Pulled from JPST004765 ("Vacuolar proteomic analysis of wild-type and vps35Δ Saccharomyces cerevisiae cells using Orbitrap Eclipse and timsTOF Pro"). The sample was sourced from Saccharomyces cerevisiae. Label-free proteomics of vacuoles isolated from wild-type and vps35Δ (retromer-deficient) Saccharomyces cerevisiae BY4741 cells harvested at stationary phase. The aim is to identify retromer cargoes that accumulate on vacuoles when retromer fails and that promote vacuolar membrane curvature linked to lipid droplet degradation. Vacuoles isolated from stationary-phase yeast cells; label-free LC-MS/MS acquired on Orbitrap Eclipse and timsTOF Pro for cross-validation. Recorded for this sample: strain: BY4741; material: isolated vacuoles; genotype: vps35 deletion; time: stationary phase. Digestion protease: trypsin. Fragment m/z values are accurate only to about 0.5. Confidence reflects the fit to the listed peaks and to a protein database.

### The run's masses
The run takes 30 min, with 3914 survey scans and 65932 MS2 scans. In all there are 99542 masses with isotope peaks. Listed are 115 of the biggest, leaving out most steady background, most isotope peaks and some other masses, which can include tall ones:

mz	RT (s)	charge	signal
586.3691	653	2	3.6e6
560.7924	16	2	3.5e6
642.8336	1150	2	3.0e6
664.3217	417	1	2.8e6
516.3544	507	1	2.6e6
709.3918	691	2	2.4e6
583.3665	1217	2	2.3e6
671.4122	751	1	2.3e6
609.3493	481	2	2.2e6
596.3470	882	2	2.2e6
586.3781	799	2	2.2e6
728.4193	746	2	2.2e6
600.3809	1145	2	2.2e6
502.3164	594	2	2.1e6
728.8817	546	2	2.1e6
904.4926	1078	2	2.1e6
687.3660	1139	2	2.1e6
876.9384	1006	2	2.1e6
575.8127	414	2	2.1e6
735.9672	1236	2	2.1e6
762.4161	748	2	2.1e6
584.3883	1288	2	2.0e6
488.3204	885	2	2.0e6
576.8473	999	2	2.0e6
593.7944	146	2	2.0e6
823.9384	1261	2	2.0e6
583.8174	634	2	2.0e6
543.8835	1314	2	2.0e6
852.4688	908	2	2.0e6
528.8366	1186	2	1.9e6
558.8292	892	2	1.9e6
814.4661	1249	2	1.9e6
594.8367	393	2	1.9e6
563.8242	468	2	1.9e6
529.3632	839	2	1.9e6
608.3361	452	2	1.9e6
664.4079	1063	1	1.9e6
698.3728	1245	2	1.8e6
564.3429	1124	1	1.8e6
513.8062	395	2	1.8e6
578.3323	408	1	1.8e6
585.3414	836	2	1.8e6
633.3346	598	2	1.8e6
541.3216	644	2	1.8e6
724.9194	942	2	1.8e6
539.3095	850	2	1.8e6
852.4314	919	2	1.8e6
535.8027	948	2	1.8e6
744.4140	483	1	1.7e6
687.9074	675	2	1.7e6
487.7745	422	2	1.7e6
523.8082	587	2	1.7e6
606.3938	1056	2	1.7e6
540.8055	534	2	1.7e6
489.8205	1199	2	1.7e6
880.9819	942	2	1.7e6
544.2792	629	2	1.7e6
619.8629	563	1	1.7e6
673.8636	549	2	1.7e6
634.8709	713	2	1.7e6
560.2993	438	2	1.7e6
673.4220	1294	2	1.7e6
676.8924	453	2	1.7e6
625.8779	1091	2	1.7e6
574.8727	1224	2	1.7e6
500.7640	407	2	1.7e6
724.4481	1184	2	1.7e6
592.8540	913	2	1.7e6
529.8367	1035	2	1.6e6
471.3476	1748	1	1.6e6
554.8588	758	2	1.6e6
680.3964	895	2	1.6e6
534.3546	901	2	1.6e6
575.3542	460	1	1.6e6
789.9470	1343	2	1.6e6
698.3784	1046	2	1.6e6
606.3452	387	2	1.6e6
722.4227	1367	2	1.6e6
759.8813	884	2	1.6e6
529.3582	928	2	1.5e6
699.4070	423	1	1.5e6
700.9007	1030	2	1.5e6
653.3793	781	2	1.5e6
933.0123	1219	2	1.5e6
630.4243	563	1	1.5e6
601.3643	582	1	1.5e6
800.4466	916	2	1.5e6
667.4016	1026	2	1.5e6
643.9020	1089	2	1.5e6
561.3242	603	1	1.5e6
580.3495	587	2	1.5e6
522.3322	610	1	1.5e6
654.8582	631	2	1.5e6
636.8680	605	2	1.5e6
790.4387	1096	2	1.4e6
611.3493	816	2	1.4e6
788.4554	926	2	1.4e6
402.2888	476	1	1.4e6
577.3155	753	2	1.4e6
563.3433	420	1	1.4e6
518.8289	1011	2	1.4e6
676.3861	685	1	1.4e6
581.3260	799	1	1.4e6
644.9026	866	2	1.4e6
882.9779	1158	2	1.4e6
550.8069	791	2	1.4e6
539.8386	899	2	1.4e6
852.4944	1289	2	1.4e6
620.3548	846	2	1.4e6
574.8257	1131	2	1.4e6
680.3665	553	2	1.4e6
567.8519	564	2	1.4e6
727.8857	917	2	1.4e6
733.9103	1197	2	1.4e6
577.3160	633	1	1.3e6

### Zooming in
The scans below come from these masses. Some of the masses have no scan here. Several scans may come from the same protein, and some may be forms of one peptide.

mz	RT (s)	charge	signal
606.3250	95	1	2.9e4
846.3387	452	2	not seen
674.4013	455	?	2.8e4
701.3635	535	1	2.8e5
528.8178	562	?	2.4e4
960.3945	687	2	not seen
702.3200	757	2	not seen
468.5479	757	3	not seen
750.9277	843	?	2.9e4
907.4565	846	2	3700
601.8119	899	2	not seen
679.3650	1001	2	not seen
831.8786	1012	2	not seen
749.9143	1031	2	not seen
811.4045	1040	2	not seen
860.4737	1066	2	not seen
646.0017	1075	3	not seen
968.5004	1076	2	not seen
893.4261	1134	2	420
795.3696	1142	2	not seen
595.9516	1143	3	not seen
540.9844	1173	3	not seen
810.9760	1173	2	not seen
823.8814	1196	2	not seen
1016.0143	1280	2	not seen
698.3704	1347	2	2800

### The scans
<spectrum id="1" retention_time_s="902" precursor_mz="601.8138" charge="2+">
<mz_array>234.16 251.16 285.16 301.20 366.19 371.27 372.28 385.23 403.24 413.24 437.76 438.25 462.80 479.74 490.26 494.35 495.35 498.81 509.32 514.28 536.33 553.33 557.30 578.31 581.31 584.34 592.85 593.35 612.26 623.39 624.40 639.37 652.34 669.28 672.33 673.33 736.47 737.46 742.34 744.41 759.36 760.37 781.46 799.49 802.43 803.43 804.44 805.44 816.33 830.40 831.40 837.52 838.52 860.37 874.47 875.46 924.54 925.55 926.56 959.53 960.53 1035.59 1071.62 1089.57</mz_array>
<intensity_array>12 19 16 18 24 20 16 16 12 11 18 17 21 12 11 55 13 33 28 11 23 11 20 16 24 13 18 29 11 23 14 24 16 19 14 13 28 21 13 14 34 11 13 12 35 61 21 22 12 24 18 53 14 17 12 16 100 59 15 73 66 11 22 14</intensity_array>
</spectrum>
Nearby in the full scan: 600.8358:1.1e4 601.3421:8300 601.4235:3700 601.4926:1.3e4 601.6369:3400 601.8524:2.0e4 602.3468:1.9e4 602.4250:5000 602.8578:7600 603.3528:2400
Assigned peaks: 494.35 -> y4, 623.39 -> y5 +E, 736.47 -> y6 +L, 837.52 -> y7 +T, 924.54 -> y8 +S, 462.80 -> y8^2, 1071.62 -> y9 +F, 536.33 -> y9^2, 366.19 -> b3 +MFS, 251.16 -> a2, 592.85 -> parent-H2O^2, 495.35 -> y4 13C, 838.52 -> y7 13C, 925.55 -> y8 13C
Putative peptide: MFSTLEPLHK, firm

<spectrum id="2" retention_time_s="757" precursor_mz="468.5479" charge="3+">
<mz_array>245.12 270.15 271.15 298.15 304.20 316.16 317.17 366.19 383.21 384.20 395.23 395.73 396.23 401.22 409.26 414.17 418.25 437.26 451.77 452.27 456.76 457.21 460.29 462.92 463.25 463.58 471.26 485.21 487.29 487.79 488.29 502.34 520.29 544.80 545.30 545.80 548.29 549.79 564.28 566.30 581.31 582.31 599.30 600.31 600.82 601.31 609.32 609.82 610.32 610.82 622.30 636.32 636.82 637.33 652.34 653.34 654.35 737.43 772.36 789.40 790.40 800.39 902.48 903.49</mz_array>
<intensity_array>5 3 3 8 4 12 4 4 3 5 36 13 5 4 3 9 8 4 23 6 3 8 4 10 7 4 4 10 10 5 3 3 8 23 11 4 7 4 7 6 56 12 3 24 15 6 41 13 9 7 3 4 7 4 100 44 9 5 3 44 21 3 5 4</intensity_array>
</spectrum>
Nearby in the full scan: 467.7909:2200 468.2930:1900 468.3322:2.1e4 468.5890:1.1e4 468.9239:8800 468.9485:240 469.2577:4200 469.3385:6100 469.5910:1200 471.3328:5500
Assigned peaks: 304.20 -> y2 +ER, 418.25 -> y3 +N, 581.31 -> y4 +Y, 652.34 -> y5 +A, 789.40 -> y6 +H, 395.23 -> y6^2, 902.48 -> y7 +L, 451.77 -> y7^2, 487.29 -> y8^2 +A, 544.80 -> y9^2 +D, 609.32 -> y10^2 +E, 316.16 -> b2 +WE, 502.34 -> b4 +DA, 564.28 -> y4-NH3, 600.31 -> y10-H2O^2, 298.15 -> b2-H2O, 414.17 -> b3-NH3, 462.92 -> parent-H2O^3, 582.31 -> y4 13C, 653.34 -> y5 13C, 790.40 -> y6 13C
Putative peptide: WEDALHAYNER, firm

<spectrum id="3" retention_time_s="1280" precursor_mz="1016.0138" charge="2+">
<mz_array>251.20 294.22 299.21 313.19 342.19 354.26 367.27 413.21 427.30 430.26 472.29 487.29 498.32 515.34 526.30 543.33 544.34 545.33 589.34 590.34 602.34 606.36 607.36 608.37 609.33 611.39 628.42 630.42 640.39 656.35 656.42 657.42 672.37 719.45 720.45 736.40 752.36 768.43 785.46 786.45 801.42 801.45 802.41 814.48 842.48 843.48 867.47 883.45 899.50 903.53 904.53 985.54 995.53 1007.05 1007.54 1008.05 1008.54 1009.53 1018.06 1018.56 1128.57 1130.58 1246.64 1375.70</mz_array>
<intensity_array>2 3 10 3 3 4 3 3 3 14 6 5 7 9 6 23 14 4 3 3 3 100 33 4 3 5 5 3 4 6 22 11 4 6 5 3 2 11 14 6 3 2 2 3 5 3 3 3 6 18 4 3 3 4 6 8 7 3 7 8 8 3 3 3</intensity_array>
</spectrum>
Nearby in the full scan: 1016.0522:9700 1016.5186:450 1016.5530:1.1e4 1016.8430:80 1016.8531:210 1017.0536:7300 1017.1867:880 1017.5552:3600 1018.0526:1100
Assigned peaks: 294.22 -> y2 +FK, 606.36 -> y5 +PNT, 719.45 -> y6 +L, 903.53 -> y8 +PS, 1018.56 -> y9 +D, 1246.64 -> y12 +GGN, 1375.70 -> y13 +E, 801.42 -> y15^2 +LL, 299.21 -> b3 +ALN, 430.26 -> b4 +M, 543.33 -> b5 +L, 656.42 -> b6 +L, 785.46 -> b7 +E, 842.48 -> b8 +G, 899.50 -> b9 +G, 1128.57 -> b11 +ND, 589.34 -> y5-NH3, 413.21 -> b4-NH3, 526.30 -> b5-NH3, 768.43 -> b7-NH3, 995.53 -> b10-H2O, 515.34 -> a5, 628.42 -> a6, 814.48 -> a8, 985.54 -> a10, 1007.05 -> parent-H2O^2, 607.36 -> y5 13C, 657.42 -> b6 13C, 786.45 -> b7 13C, 843.48 -> b8 13C, 904.53 -> y8 13C
Putative peptide: ALNMLLEGGNDPSLPNTFK, firm

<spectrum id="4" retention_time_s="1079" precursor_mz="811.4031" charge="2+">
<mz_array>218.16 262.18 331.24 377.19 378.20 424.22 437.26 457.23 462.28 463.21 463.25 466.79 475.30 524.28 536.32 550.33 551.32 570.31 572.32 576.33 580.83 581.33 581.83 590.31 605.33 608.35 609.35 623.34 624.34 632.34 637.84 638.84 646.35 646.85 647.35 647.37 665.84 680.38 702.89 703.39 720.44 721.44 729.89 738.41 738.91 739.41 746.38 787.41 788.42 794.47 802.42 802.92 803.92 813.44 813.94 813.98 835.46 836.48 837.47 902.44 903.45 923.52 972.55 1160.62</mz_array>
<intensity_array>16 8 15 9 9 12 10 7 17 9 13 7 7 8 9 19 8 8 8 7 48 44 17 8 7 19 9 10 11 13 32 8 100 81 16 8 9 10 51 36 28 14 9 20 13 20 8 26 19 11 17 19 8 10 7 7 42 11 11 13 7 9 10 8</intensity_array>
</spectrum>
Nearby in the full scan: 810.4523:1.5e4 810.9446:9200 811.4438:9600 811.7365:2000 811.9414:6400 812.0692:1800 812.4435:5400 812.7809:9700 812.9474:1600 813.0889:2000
Assigned peaks: 218.16 -> y2 +AQ, 331.24 -> y3 +I, 462.28 -> y4 +M, 576.33 -> y5 +N, 787.41 -> y7 +PN, 902.44 -> y8 +D, 437.26 -> b4, 550.33 -> b5 +L, 720.44 -> b7 +GL, 835.46 -> b8 +D, 466.79 -> b9^2 +P, 1160.62 -> b11 +NN, 580.83 -> b11^2, 646.35 -> b12^2 +M, 702.89 -> b13^2 +I, 738.41 -> b14^2 +A, 590.31 -> b6-NH3, 802.42 -> parent-H2O^2, 551.32 -> b5 13C, 721.44 -> b7 13C, 836.48 -> b8 13C, 903.45 -> y8 13C
Putative peptide: LAHDLGLDPNNMIAQ, firm

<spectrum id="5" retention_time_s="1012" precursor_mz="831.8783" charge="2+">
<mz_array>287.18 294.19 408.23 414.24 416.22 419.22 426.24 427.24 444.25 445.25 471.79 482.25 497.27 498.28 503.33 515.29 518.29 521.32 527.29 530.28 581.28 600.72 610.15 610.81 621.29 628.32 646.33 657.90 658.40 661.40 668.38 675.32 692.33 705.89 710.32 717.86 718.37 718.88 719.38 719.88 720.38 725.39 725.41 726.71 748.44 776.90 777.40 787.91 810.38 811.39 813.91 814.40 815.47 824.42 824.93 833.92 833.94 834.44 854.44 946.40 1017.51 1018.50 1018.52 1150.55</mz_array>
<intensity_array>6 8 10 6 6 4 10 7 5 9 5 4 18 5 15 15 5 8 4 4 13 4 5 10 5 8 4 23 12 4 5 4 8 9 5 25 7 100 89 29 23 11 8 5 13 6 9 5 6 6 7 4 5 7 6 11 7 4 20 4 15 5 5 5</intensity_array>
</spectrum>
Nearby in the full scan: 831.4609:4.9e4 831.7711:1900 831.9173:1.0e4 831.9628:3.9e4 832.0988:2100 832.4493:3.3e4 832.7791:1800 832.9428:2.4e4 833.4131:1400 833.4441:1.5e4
Assigned peaks: 294.19 -> y2 +M(+15.99)K, 521.32 -> y4 +NL, 668.38 -> y5 +F, 725.39 -> y6 +G, 854.44 -> y7 +E, 1017.51 -> y8 +Y, 717.86 -> y12^2, 444.25 -> b4, 515.29 -> b5 +A, 646.33 -> b6 +M, 503.33 -> y4-H2O, 426.24 -> b4-H2O, 497.27 -> b5-H2O, 628.32 -> b6-H2O, 416.22 -> a4, 1018.50 -> y8 13C
Putative peptide: EVSQAMYEGFNLM(+15.99)K, firm

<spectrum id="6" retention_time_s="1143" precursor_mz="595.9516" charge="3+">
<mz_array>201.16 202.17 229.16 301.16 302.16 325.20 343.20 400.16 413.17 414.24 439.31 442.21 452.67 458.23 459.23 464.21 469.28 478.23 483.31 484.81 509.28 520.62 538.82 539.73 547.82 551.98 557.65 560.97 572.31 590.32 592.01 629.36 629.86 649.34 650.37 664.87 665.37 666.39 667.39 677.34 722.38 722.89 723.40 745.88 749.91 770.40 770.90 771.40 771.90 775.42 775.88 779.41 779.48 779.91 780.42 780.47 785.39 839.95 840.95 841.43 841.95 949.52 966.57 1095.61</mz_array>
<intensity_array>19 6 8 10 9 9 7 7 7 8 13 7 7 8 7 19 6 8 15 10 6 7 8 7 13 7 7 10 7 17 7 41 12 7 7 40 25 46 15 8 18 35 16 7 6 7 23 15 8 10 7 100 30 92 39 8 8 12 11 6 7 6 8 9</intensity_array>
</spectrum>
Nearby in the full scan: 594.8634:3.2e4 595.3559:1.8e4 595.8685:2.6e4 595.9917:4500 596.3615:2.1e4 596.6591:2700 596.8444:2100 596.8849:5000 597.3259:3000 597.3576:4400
Assigned peaks: 666.39 -> y5, 779.48 -> y6 +L, 483.31 -> y7^2 +W, 547.82 -> y8^2 +E, 629.36 -> y9^2 +Y, 664.87 -> y10^2 +A, 722.38 -> y11^2 +D, 229.16 -> b2 +DL, 343.20 -> b3 +N, 458.23 -> b4 +D, 560.97 -> b9^2, 649.34 -> y5-NH3, 538.82 -> y8-H2O^2, 770.40 -> y12-H2O^2, 325.20 -> b3-H2O, 201.16 -> a2, 590.32 -> parent-H2O^3, 667.39 -> y5 13C
Putative peptide: DLNDAYEWLNNYKK, firm

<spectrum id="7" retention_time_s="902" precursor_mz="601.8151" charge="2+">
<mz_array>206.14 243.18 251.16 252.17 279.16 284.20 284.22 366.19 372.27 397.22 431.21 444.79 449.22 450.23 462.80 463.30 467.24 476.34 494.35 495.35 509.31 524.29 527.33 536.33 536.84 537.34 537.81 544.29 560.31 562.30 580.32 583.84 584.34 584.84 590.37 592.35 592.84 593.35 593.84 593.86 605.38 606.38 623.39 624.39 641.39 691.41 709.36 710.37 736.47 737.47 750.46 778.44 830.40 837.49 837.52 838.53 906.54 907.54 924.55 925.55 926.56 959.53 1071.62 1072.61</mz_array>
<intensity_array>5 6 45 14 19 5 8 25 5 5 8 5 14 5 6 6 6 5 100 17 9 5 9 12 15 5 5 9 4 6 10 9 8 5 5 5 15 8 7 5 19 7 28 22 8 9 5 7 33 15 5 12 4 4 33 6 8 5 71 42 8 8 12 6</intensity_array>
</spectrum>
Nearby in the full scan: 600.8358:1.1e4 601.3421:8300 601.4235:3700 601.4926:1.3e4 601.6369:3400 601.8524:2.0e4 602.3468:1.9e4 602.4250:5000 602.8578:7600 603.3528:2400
Same precursor as scan 1 and at about the same time. Recurring here: that scan's y4, y5, y6, y7, y8, y8^2, y9 and y9^2.
Assigned peaks: 284.22 -> y2 +HK, 397.22 -> y3 +L, 494.35 -> y4 +P, 623.39 -> y5 +E, 736.47 -> y6 +L, 837.52 -> y7 +T, 924.55 -> y8 +S, 462.80 -> y8^2, 1071.62 -> y9 +F, 536.33 -> y9^2, 279.16 -> b2 +MF, 366.19 -> b3 +S, 467.24 -> b4 +T, 580.32 -> b5 +L, 709.36 -> b6 +E, 476.34 -> y4-H2O, 605.38 -> y5-H2O, 906.54 -> y8-H2O, 527.33 -> y9-H2O^2, 449.22 -> b4-H2O, 562.30 -> b5-H2O, 691.41 -> b6-H2O, 251.16 -> a2, 778.44 -> a7, 592.84 -> parent-H2O^2, 495.35 -> y4 13C, 737.47 -> y6 13C, 838.53 -> y7 13C, 925.55 -> y8 13C, 1072.61 -> y9 13C
Putative peptide: MFSTLEPLHK, firm

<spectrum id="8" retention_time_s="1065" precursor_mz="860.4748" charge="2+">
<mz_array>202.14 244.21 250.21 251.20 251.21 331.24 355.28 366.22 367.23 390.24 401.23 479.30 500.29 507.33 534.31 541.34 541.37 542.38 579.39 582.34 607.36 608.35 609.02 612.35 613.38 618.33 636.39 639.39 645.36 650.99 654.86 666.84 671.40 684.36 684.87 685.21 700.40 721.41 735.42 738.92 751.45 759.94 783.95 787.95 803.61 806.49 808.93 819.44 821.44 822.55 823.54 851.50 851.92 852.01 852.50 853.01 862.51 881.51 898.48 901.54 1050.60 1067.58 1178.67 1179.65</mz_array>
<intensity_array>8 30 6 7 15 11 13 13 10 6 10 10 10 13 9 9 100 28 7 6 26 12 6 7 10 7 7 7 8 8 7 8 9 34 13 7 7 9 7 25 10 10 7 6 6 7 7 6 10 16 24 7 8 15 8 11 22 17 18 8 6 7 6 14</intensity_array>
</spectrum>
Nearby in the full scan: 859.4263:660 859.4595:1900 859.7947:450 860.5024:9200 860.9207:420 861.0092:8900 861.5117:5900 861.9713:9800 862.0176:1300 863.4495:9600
Assigned peaks: 244.21 -> y2 +PK, 331.24 -> y3 +S, 541.37 -> y5 +PL, 822.55 -> y8 +PAI, 251.21 -> b2 +HL, 366.22 -> b3 +D, 479.30 -> b4 +I, 607.36 -> b5 +Q, 735.42 -> b6 +Q, 898.48 -> b7 +Y, 1179.65 -> b10 +PAI, 738.92 -> b13^2 +PLS, 636.39 -> y6-H2O, 612.35 -> y11-H2O^2, 881.51 -> b7-NH3, 579.39 -> a5, 851.50 -> parent-H2O^2, 542.38 -> y5 13C, 608.35 -> b5 13C
Putative peptide: HLDIQQYPAIPLSPK, firm

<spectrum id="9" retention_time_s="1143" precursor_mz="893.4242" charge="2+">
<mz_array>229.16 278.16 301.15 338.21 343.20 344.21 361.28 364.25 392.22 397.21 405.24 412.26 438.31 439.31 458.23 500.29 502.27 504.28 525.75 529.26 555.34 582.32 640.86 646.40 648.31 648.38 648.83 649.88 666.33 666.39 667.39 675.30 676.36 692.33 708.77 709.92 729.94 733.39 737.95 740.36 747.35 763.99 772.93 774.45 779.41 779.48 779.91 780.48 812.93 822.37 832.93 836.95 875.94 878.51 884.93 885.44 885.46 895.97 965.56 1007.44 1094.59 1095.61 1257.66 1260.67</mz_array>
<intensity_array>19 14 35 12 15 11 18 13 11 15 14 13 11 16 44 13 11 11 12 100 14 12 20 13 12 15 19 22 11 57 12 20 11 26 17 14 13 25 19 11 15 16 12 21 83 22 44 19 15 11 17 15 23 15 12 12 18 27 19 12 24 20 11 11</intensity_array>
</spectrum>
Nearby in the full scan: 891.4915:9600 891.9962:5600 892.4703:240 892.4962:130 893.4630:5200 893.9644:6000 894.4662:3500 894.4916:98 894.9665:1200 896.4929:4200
The same neutral mass as scan 6, at another charge and at about the same time. The peaks in common include that scan's b2, b3, b4, y5 and y6.
Assigned peaks: 438.31 -> y3 +YKK, 666.39 -> y5 +NN, 779.48 -> y6 +L, 965.56 -> y7 +W, 1094.59 -> y8 +E, 1257.66 -> y9 +Y, 229.16 -> b2 +DL, 343.20 -> b3 +N, 458.23 -> b4 +D, 529.26 -> b5 +A, 692.33 -> b6 +Y, 1007.44 -> b8 +EW, 648.38 -> y5-H2O, 675.30 -> b6-NH3, 667.39 -> y5 13C, 676.36 -> b6-NH3 13C, 1095.61 -> y8 13C
Putative peptide: DLNDAYEWLNNYKK, firm

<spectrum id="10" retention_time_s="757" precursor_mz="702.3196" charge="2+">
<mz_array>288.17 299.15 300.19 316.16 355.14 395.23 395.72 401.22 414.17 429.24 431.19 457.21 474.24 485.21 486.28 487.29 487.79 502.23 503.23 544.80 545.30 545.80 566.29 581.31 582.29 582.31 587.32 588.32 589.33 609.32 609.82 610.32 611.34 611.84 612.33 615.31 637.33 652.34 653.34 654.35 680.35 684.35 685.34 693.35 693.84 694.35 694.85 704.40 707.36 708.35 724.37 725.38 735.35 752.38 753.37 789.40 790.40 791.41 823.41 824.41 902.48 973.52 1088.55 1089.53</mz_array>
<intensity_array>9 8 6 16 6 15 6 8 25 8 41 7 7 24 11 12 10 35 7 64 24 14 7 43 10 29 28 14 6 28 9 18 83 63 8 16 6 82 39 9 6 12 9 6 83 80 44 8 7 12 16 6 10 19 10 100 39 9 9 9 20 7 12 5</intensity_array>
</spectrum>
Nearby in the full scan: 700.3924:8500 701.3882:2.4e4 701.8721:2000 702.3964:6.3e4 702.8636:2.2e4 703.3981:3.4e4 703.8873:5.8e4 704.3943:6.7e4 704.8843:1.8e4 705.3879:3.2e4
Same neutral mass as scan 2, in a different charge state and at about the same time. Recurring here: scan 2's y4, y5, y6, y6^2, y7, y8^2, y9^2 and y10^2.
Assigned peaks: 581.31 -> y4, 652.34 -> y5 +A, 789.40 -> y6 +H, 395.23 -> y6^2, 902.48 -> y7 +L, 973.52 -> y8 +A, 487.29 -> y8^2, 1088.55 -> y9 +D, 544.80 -> y9^2, 609.32 -> y10^2 +E, 316.16 -> b2 +WE, 431.19 -> b3 +D, 502.23 -> b4 +A, 615.31 -> b5 +L, 752.38 -> b6 +H, 823.41 -> b7 +A, 401.22 -> y3-NH3, 299.15 -> b2-NH3, 288.17 -> a2, 474.24 -> a4, 587.32 -> a5, 724.37 -> a6, 693.35 -> parent-H2O^2, 503.23 -> b4 13C, 582.29 -> y4 13C, 653.34 -> y5 13C, 753.37 -> b6 13C, 790.40 -> y6 13C, 1089.53 -> y9 13C
Putative peptide: WEDALHAYNER, firm

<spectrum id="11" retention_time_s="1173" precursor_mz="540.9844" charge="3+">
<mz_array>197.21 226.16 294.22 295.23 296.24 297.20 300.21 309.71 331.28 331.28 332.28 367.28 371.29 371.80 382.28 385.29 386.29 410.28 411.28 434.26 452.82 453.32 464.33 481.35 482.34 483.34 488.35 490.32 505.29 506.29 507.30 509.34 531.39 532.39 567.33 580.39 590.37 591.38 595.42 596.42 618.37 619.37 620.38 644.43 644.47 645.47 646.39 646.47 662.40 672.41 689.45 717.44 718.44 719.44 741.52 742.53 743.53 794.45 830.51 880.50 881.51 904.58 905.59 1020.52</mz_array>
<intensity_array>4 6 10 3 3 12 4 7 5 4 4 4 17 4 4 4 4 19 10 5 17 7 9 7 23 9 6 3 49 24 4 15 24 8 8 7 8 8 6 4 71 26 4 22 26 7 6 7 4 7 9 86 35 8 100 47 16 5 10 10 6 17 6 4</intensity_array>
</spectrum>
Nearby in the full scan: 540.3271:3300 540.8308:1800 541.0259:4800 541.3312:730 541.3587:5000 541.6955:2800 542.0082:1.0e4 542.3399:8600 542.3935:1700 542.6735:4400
Assigned peaks: 331.28 -> y3 +AIK, 531.39 -> y5 +TV, 644.47 -> y6 +L, 741.52 -> y7 +P, 371.29 -> y7^2, 904.58 -> y8 +Y, 452.82 -> y8^2, 434.26 -> b4, 505.29 -> b5 +A, 618.37 -> b6 +L, 309.71 -> b6^2, 717.44 -> b7 +V, 880.50 -> b8 +Y, 488.35 -> b5-NH3, 590.37 -> a6, 532.39 -> y5 13C, 619.37 -> b6 13C, 645.47 -> y6 13C, 718.44 -> b7 13C, 742.53 -> y7 13C, 881.51 -> b8 13C, 905.59 -> y8 13C
Putative peptide: AHPQALVYPLTVAIK, firm

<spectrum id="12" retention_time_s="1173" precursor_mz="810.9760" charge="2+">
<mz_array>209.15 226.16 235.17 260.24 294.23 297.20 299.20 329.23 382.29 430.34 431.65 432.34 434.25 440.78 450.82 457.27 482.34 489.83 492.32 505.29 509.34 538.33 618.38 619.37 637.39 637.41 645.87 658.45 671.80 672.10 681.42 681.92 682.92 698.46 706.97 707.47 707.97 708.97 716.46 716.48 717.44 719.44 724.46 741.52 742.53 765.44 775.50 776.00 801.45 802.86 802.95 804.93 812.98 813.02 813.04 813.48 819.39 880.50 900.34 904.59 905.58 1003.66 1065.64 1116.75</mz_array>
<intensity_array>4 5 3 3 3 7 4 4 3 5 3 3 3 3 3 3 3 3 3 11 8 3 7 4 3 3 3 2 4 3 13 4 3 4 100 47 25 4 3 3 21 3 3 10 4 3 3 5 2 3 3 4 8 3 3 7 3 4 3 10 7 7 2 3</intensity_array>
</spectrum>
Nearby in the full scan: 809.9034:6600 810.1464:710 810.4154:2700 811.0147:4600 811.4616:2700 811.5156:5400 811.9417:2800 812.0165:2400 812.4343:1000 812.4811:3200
Same neutral mass as scan 11, in a different charge state and at about the same time. Recurring here: that scan's b4, b5, b6, b7, b8, y7 and y8.
Assigned peaks: 260.24 -> y2 +IK, 430.34 -> y4 +VA, 741.52 -> y7 +PLT, 904.59 -> y8 +Y, 1003.66 -> y9 +V, 1116.75 -> y10 +L, 658.45 -> y12^2 +QA, 706.97 -> y13^2 +P, 775.50 -> y14^2 +H, 209.15 -> b2 +AH, 434.25 -> b4 +PQ, 505.29 -> b5 +A, 618.38 -> b6 +L, 717.44 -> b7 +V, 880.50 -> b8 +Y, 681.42 -> b13^2, 724.46 -> y7-NH3, 742.53 -> y7 13C, 905.58 -> y8 13C
Putative peptide: AHPQALVYPLTVAIK, firm

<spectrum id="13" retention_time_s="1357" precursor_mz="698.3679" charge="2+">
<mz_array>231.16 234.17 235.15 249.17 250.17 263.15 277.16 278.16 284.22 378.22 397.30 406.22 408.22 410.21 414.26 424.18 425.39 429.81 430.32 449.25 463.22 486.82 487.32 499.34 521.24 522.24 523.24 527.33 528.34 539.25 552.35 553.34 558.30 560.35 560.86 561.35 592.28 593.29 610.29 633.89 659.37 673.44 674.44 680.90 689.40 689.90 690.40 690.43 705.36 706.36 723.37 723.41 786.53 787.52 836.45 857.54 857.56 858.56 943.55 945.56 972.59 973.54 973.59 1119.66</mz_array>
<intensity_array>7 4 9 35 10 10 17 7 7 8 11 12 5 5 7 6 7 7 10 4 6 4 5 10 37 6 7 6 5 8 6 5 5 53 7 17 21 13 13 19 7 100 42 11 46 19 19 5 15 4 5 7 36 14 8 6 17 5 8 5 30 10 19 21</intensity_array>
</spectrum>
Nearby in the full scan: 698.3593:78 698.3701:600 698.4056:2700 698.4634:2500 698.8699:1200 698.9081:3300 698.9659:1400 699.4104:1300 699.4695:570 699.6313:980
Assigned peaks: 284.22 -> y2 +HK, 397.30 -> y3 +L, 560.35 -> y4 +Y, 673.44 -> y5 +L, 786.53 -> y6 +I, 857.56 -> y7 +A, 972.59 -> y8 +D, 486.82 -> y8^2, 1119.66 -> y9 +F, 633.89 -> y10^2 +F, 277.16 -> b2 +EF, 424.18 -> b3 +F, 539.25 -> b4 +D, 610.29 -> b5 +A, 723.41 -> b6 +I, 836.45 -> b7 +L, 406.22 -> b3-H2O, 521.24 -> b4-H2O, 592.28 -> b5-H2O, 705.36 -> b6-H2O, 249.17 -> a2, 689.40 -> parent-H2O^2, 674.44 -> y5 13C, 706.36 -> b6-H2O 13C, 787.52 -> y6 13C, 858.56 -> y7 13C, 973.54 -> y8 13C
Putative peptide: EFFDAILYLHK, firm

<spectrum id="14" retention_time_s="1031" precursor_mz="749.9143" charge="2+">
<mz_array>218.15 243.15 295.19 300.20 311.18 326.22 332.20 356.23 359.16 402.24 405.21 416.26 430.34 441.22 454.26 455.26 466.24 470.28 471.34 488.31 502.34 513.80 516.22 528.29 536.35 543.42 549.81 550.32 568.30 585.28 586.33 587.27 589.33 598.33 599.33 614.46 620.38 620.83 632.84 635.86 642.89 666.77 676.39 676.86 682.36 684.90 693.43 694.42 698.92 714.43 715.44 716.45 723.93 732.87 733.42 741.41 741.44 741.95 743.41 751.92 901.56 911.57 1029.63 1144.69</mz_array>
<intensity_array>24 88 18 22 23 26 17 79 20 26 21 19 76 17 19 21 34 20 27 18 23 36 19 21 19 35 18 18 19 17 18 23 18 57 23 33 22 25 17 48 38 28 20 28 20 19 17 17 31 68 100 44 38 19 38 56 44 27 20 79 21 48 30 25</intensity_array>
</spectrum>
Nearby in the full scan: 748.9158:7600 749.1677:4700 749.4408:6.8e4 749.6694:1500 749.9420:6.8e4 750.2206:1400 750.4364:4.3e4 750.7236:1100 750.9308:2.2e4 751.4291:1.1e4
Assigned peaks: 430.34 -> y4, 543.42 -> y5 +I, 614.46 -> y6 +A, 901.56 -> y9 +TDA, 1029.63 -> y10 +Q, 243.15 -> b2 +NQ, 356.23 -> b3 +L, 470.28 -> b4 +N, 598.33 -> b5 +Q, 682.36 -> b6-NH3, 741.41 -> parent-H2O^2, 599.33 -> b5 13C
Putative peptide: NQLNQTDAAIGILK, firm

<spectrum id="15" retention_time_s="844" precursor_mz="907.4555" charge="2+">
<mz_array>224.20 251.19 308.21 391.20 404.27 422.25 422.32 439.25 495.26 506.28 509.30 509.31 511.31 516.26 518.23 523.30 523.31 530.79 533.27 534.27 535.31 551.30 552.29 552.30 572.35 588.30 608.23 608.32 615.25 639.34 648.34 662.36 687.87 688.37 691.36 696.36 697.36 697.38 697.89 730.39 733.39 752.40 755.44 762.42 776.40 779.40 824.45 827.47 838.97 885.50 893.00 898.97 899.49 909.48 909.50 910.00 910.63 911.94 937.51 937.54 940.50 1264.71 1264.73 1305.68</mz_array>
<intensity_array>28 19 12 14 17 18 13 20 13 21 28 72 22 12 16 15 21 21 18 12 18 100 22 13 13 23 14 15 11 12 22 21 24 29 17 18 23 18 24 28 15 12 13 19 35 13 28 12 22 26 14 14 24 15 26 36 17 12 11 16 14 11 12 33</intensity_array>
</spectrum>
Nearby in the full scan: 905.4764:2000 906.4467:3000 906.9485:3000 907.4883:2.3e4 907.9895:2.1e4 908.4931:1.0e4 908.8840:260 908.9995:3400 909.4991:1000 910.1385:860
Assigned peaks: 509.31 -> y4, 608.32 -> y5 +V, 824.45 -> y7 +SE, 937.54 -> y8 +L, 838.97 -> y15^2, 251.19 -> b2 +HL, 308.21 -> b3 +G, 551.30 -> b5 +NE, 648.34 -> b6 +P, 776.40 -> b7 +Q, 1305.68 -> b12, 533.27 -> b5-H2O, 523.31 -> a5, 404.27 -> b4-H2O or y3-H2O, 422.25 -> b4 or y3, 552.29 -> b5 13C
Putative peptide: HLGNEPQTLSEVSFQK, firm

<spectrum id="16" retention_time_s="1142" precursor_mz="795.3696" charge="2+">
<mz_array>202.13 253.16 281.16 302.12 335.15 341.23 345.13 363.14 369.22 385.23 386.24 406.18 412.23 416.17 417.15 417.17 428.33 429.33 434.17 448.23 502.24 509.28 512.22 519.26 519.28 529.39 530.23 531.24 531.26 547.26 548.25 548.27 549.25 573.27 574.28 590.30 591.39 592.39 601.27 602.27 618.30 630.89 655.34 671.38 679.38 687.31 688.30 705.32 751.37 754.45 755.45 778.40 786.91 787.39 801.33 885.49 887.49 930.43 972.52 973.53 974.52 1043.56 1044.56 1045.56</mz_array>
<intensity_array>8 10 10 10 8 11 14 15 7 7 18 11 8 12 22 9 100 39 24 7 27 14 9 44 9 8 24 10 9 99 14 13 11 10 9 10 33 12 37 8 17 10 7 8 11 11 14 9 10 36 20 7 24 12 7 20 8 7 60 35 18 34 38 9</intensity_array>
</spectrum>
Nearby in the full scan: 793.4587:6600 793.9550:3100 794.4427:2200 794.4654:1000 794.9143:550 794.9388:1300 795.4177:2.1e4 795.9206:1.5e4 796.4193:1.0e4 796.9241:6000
Assigned peaks: 428.33 -> y4, 591.39 -> y5 +Y, 754.45 -> y6 +Y, 885.49 -> y7 +M, 972.52 -> y8 +S, 1043.56 -> y9 +A, 434.17 -> b4, 547.26 -> b5 +L, 618.30 -> b6 +A, 705.32 -> b7 +S, 416.17 -> b4-H2O, 417.15 -> b4-NH3, 529.39 -> b5-H2O, 530.23 -> b5-NH3, 601.27 -> b6-NH3, 687.31 -> b7-H2O, 688.30 -> b7-NH3, 406.18 -> a4, 519.26 -> a5, 590.30 -> a6, 429.33 -> y4 13C, 531.24 -> b5-NH3 13C, 548.25 -> b5 13C, 592.39 -> y5 13C, 602.27 -> b6-NH3 13C, 755.45 -> y6 13C, 973.53 -> y8 13C
Putative peptide: AC(+57.02)SN(+0.98)LASMYYPLAK, fair

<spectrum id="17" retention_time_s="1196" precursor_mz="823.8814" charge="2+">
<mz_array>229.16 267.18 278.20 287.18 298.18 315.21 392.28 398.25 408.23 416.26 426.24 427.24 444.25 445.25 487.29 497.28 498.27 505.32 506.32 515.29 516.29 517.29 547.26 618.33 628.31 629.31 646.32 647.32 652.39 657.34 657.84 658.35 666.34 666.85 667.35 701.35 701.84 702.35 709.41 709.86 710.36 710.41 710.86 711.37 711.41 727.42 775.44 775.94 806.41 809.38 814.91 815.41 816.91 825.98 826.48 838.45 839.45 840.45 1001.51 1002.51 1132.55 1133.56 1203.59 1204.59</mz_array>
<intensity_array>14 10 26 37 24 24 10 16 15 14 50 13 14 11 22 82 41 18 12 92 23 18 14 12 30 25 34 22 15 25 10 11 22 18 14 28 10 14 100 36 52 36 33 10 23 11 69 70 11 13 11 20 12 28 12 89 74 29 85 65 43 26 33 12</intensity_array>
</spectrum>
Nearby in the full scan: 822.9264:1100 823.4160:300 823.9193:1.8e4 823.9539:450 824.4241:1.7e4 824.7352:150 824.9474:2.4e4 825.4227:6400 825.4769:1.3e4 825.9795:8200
Relative to scan 5, this peptide measures about 15.99 Da lighter. The peaks in common include that scan's b4, b5 and b6. Shifted by that mass: scan 5's y2 to 278.20, y4 to 505.32, y5 to 652.39, y6 to 709.41, y7 to 838.45.
Assigned peaks: 278.20 -> y2 +MK, 505.32 -> y4 +NL, 652.39 -> y5 +F, 709.41 -> y6 +G, 838.45 -> y7 +E, 1001.51 -> y8 +Y, 1132.55 -> y9 +M, 1203.59 -> y10 +A, 666.34 -> y11^2 +Q, 709.86 -> y12^2 +S, 229.16 -> b2 +EV, 444.25 -> b4 +SQ, 515.29 -> b5 +A, 646.32 -> b6 +M, 809.38 -> b7 +Y, 298.18 -> b3-H2O, 426.24 -> b4-H2O, 497.28 -> b5-H2O, 628.31 -> b6-H2O, 416.26 -> a4, 618.33 -> a6, 487.29 -> a5 or y4-H2O, 814.91 -> parent-H2O^2, 516.29 -> b5 13C, 1002.51 -> y8 13C, 1133.56 -> y9 13C, 1204.59 -> y10 13C
Putative peptide: EVSQAMYEGFNLMK, firm

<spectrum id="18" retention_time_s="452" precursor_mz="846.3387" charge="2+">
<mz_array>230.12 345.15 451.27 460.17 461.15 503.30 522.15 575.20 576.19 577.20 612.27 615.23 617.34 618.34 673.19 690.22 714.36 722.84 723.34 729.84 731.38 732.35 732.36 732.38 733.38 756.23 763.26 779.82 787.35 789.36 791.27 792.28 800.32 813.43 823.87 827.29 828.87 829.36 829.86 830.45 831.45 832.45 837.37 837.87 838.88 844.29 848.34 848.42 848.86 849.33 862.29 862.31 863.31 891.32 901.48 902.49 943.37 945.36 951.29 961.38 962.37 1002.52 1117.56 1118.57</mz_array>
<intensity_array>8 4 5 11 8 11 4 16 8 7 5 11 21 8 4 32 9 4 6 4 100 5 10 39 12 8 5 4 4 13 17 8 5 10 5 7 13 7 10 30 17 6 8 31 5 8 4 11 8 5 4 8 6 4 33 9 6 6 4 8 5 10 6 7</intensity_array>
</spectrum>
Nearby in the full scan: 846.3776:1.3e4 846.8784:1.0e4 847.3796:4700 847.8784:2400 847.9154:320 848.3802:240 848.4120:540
Assigned peaks: 503.30 -> y4, 617.34 -> y5 +N, 731.38 -> y6 +N, 830.45 -> y7 +V, 901.48 -> y8 +A, 451.27 -> y8^2, 1002.52 -> y9 +T, 1117.56 -> y10 +D, 789.36 -> y14^2, 230.12 -> b2 +ND, 345.15 -> b3 +D, 460.17 -> b4 +D, 575.20 -> b5 +D, 690.22 -> b6 +D, 791.27 -> b7 +T, 862.31 -> b8 +A, 961.38 -> b9 +V, 714.36 -> y6-NH3, 813.43 -> y7-NH3, 673.19 -> b6-NH3, 844.29 -> b8-H2O, 943.37 -> b9-H2O, 763.26 -> a7, 837.37 -> parent-H2O^2, 576.19 -> b5 13C, 618.34 -> y5 13C, 732.35 -> y6 13C, 792.28 -> b7 13C, 831.45 -> y7 13C, 902.49 -> y8 13C, 962.37 -> b9 13C
Putative peptide: NDDDDDTAVNNDNVR, firm

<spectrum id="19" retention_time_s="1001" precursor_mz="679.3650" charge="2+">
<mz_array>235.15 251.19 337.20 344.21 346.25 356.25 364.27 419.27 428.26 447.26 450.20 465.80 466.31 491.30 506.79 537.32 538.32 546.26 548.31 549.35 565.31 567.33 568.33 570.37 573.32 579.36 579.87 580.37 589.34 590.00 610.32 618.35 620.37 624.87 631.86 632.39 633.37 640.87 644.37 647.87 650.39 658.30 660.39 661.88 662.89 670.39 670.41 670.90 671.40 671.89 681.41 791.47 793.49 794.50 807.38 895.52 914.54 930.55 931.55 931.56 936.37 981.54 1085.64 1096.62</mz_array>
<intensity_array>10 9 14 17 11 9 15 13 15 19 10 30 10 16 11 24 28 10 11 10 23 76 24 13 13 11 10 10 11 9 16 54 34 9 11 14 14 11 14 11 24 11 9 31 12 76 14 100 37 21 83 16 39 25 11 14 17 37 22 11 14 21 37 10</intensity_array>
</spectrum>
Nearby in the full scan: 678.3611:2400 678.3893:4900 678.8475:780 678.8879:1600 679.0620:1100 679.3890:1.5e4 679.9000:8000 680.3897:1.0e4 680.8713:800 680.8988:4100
Assigned peaks: 567.33 -> y5, 793.49 -> y7 +LI, 930.55 -> y8 +H, 465.80 -> y8^2, 579.36 -> y10^2 +LN, 428.26 -> b4, 565.31 -> b5 +H, 791.47 -> b7 +LI, 1096.62 -> b10 +GFT, 346.25 -> y3-NH3, 548.31 -> b5-NH3, 660.39 -> b6-H2O, 537.32 -> a5, 670.39 -> parent-H2O^2, 568.33 -> y5 13C, 794.50 -> y7 13C, 931.55 -> y8 13C
Putative peptide: EALNHLIGFTSR, good

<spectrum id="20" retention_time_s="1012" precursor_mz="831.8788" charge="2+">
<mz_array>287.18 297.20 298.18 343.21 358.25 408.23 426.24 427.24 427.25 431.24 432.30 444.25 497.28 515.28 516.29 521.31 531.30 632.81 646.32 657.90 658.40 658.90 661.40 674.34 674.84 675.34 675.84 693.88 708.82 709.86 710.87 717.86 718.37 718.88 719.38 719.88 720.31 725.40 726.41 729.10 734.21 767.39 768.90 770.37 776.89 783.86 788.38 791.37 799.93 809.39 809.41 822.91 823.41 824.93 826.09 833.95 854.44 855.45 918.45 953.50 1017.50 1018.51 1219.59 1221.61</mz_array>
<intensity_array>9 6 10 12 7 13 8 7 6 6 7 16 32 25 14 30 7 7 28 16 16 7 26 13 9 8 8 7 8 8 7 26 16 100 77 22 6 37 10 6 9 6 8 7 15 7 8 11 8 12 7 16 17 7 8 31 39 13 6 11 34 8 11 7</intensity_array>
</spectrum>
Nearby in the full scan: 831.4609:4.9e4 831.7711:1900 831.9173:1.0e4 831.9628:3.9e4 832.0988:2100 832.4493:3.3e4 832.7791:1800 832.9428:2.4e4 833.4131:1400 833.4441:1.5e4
The same precursor as scan 5 and at about the same time. The peaks in common include scan 5's b4, b5, b6, y4, y6, y7, y8 and y12^2.
Assigned peaks: 521.31 -> y4, 725.40 -> y6 +GF, 854.44 -> y7 +E, 1017.50 -> y8 +Y, 1219.59 -> y10 +AM, 674.34 -> y11^2 +Q, 717.86 -> y12^2 +S, 767.39 -> y13^2 +V, 444.25 -> b4, 515.28 -> b5 +A, 646.32 -> b6 +M, 809.39 -> b7 +Y, 708.82 -> y12-H2O^2, 298.18 -> b3-H2O, 426.24 -> b4-H2O, 497.28 -> b5-H2O, 791.37 -> b7-H2O, 822.91 -> parent-H2O^2, 726.41 -> y6 13C, 855.45 -> y7 13C, 1018.51 -> y8 13C
Putative peptide: EVSQAMYEGFNLM(+15.99)K, firm

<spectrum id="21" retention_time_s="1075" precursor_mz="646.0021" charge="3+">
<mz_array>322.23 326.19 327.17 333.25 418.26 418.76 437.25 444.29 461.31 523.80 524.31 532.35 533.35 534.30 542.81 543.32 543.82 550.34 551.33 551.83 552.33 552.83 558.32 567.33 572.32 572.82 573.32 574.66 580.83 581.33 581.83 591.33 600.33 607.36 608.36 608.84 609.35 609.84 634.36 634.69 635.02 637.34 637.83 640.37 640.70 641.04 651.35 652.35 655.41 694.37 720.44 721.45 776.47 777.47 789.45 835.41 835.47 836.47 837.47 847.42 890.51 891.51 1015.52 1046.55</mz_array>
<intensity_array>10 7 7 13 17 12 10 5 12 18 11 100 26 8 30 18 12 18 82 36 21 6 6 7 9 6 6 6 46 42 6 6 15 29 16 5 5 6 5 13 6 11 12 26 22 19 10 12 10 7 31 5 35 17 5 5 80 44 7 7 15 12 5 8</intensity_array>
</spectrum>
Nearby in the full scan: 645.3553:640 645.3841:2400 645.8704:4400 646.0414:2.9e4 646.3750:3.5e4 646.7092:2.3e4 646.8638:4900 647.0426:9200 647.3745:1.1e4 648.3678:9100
Against scan 4, the neutral mass is about 314.19 Da heavier. The peaks in common include scan 4's b4, b5, b7, b8 and b11^2. Shifted by that mass: that scan's y2 to 532.35 (y5 here), y4 to 776.47 (y7 here), y5 to 890.51 (y8 here).
Assigned peaks: 333.25 -> y3 +SVK, 461.31 -> y4 +Q, 532.35 -> y5 +A, 776.47 -> y7 +MI, 890.51 -> y8 +N, 551.33 -> y10^2 +PN, 608.84 -> y11^2 +D, 322.23 -> b3 +LAH, 437.25 -> b4 +D, 550.34 -> b5 +L, 607.36 -> b6 +G, 720.44 -> b7 +L, 835.47 -> b8 +D, 418.26 -> b8^2, 1046.55 -> b10 +PN, 523.80 -> b10^2, 580.83 -> b11^2 +N, 444.29 -> y4-NH3, 637.34 -> b12-H2O^2, 640.37 -> parent-H2O^3, 533.35 -> y5 13C, 721.45 -> b7 13C, 777.47 -> y7 13C, 836.47 -> b8 13C
Putative peptide: LAHDLGLDPNNMIAQSVK, firm

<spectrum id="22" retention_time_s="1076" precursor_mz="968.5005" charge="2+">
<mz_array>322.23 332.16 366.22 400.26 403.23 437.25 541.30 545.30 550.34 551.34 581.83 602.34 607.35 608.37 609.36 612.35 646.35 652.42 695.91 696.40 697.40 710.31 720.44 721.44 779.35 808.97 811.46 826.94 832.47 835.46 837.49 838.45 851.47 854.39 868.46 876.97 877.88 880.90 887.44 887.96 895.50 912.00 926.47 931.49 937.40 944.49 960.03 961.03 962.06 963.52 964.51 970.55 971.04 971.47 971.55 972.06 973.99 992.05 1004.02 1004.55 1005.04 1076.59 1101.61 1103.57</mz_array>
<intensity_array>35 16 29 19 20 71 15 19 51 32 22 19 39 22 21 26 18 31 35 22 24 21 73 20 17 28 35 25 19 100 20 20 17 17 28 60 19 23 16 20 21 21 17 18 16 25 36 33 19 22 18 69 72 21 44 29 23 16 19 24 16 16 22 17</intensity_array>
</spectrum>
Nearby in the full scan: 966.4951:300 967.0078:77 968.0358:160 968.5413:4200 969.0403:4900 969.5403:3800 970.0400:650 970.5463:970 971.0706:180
Same neutral mass as scan 21, at another charge and at about the same time. The peaks in common include that scan's b3, b4, b5, b6, b7 and b8.
Assigned peaks: 1004.55 -> y9, 1101.61 -> y10 +P, 912.00 -> y17^2, 322.23 -> b3 +LAH, 437.25 -> b4 +D, 550.34 -> b5 +L, 607.35 -> b6 +G, 720.44 -> b7 +L, 835.46 -> b8 +D, 721.44 -> b7 13C
Putative peptide: LAHDLGLDPNNMIAQSVK, firm

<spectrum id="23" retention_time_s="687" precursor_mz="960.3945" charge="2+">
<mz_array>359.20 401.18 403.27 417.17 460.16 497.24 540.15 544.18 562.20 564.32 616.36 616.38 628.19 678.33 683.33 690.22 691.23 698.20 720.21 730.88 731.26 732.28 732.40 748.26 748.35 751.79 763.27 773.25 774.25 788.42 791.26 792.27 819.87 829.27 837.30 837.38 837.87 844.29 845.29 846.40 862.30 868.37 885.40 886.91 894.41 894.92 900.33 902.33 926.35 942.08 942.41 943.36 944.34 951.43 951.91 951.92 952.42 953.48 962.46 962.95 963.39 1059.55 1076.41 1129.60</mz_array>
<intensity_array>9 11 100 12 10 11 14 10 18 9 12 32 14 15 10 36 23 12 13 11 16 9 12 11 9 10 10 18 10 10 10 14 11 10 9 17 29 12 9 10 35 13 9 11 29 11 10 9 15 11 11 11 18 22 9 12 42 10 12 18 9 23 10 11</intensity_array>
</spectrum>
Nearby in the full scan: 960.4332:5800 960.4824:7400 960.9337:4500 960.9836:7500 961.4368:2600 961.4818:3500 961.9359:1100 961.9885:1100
Relative to scan 18, the neutral mass is about 228.11 Da heavier. Shared peaks include scan 18's b4, b6, b7 and b8. Moved by the same mass: scan 18's y8 to 1129.60 (y10 here).
Assigned peaks: 403.27 -> y3 +RID, 616.38 -> y5 +NV, 1129.60 -> y10, 730.88 -> y13^2 +DDT, 788.42 -> y14^2 +D, 460.16 -> b4, 690.22 -> b6 +DD, 791.26 -> b7 +T, 862.30 -> b8 +A, 942.41 -> y8-NH3, 773.25 -> b7-H2O, 844.29 -> b8-H2O, 943.36 -> b9-H2O, 944.34 -> b9-NH3, 763.27 -> a7, 951.43 -> parent-H2O^2
Putative peptide: NDDDDDTAVNNDNVRID, firm

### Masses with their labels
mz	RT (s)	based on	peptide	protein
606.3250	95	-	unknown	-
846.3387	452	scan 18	NDDDDDTAVNNDNVR	TOR1
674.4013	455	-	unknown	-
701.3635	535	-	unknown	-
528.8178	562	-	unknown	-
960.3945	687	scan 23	NDDDDDTAVNNDNVRID	TOR1
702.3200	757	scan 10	WEDALHAYNER	TOR1
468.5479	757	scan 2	WEDALHAYNER	TOR1
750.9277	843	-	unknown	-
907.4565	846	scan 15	HLGNEPQTLSEVSFQK	TOR1
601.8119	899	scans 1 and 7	MFSTLEPLHK	TOR1
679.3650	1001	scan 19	EALNHLIGFTSR	TOR1
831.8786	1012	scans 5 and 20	EVSQAMYEGFNLM(+15.99)K	TOR1
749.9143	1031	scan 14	NQLNQTDAAIGILK	TOR1
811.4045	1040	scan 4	LAHDLGLDPNNMIAQ	TOR1
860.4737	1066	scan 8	HLDIQQYPAIPLSPK	TOR1 (or a close relative)
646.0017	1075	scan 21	LAHDLGLDPNNMIAQSVK	TOR1
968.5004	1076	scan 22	LAHDLGLDPNNMIAQSVK	TOR1
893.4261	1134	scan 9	DLNDAYEWLNNYKK	TOR1
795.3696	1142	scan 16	AC(+57.02)SN(+0.98)LASMYYPLAK (uncertain)	TOR1, if the peptide is right
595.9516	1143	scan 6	DLNDAYEWLNNYKK	TOR1
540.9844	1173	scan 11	AHPQALVYPLTVAIK	TOR1
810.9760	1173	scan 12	AHPQALVYPLTVAIK	TOR1
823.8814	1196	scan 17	EVSQAMYEGFNLMK	TOR1
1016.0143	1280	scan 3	ALNMLLEGGNDPSLPNTFK	TOR1
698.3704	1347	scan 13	EFFDAILYLHK	TOR1

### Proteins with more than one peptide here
- Scans 1, 2, 3, 4, 5, 6, 7, 8, 9, 10, 11, 12, 13, 14, 15, 17, 18, 19, 20, 21, 22 and 23: 15 peptides of Serine/threonine-protein kinase TOR1 (TOR1, P35169). These scans cover residues 1370-1383, 1404-1414, 1492-1502, 1623-1641, 1662-1691, 1777-1793, 1855-1868, 1904-1918, 1984-2009, 2014-2027 and 2156-2170 of its 2470 residues. 1 of the peptides could also come from a close relative. Scan 16 may belong here too.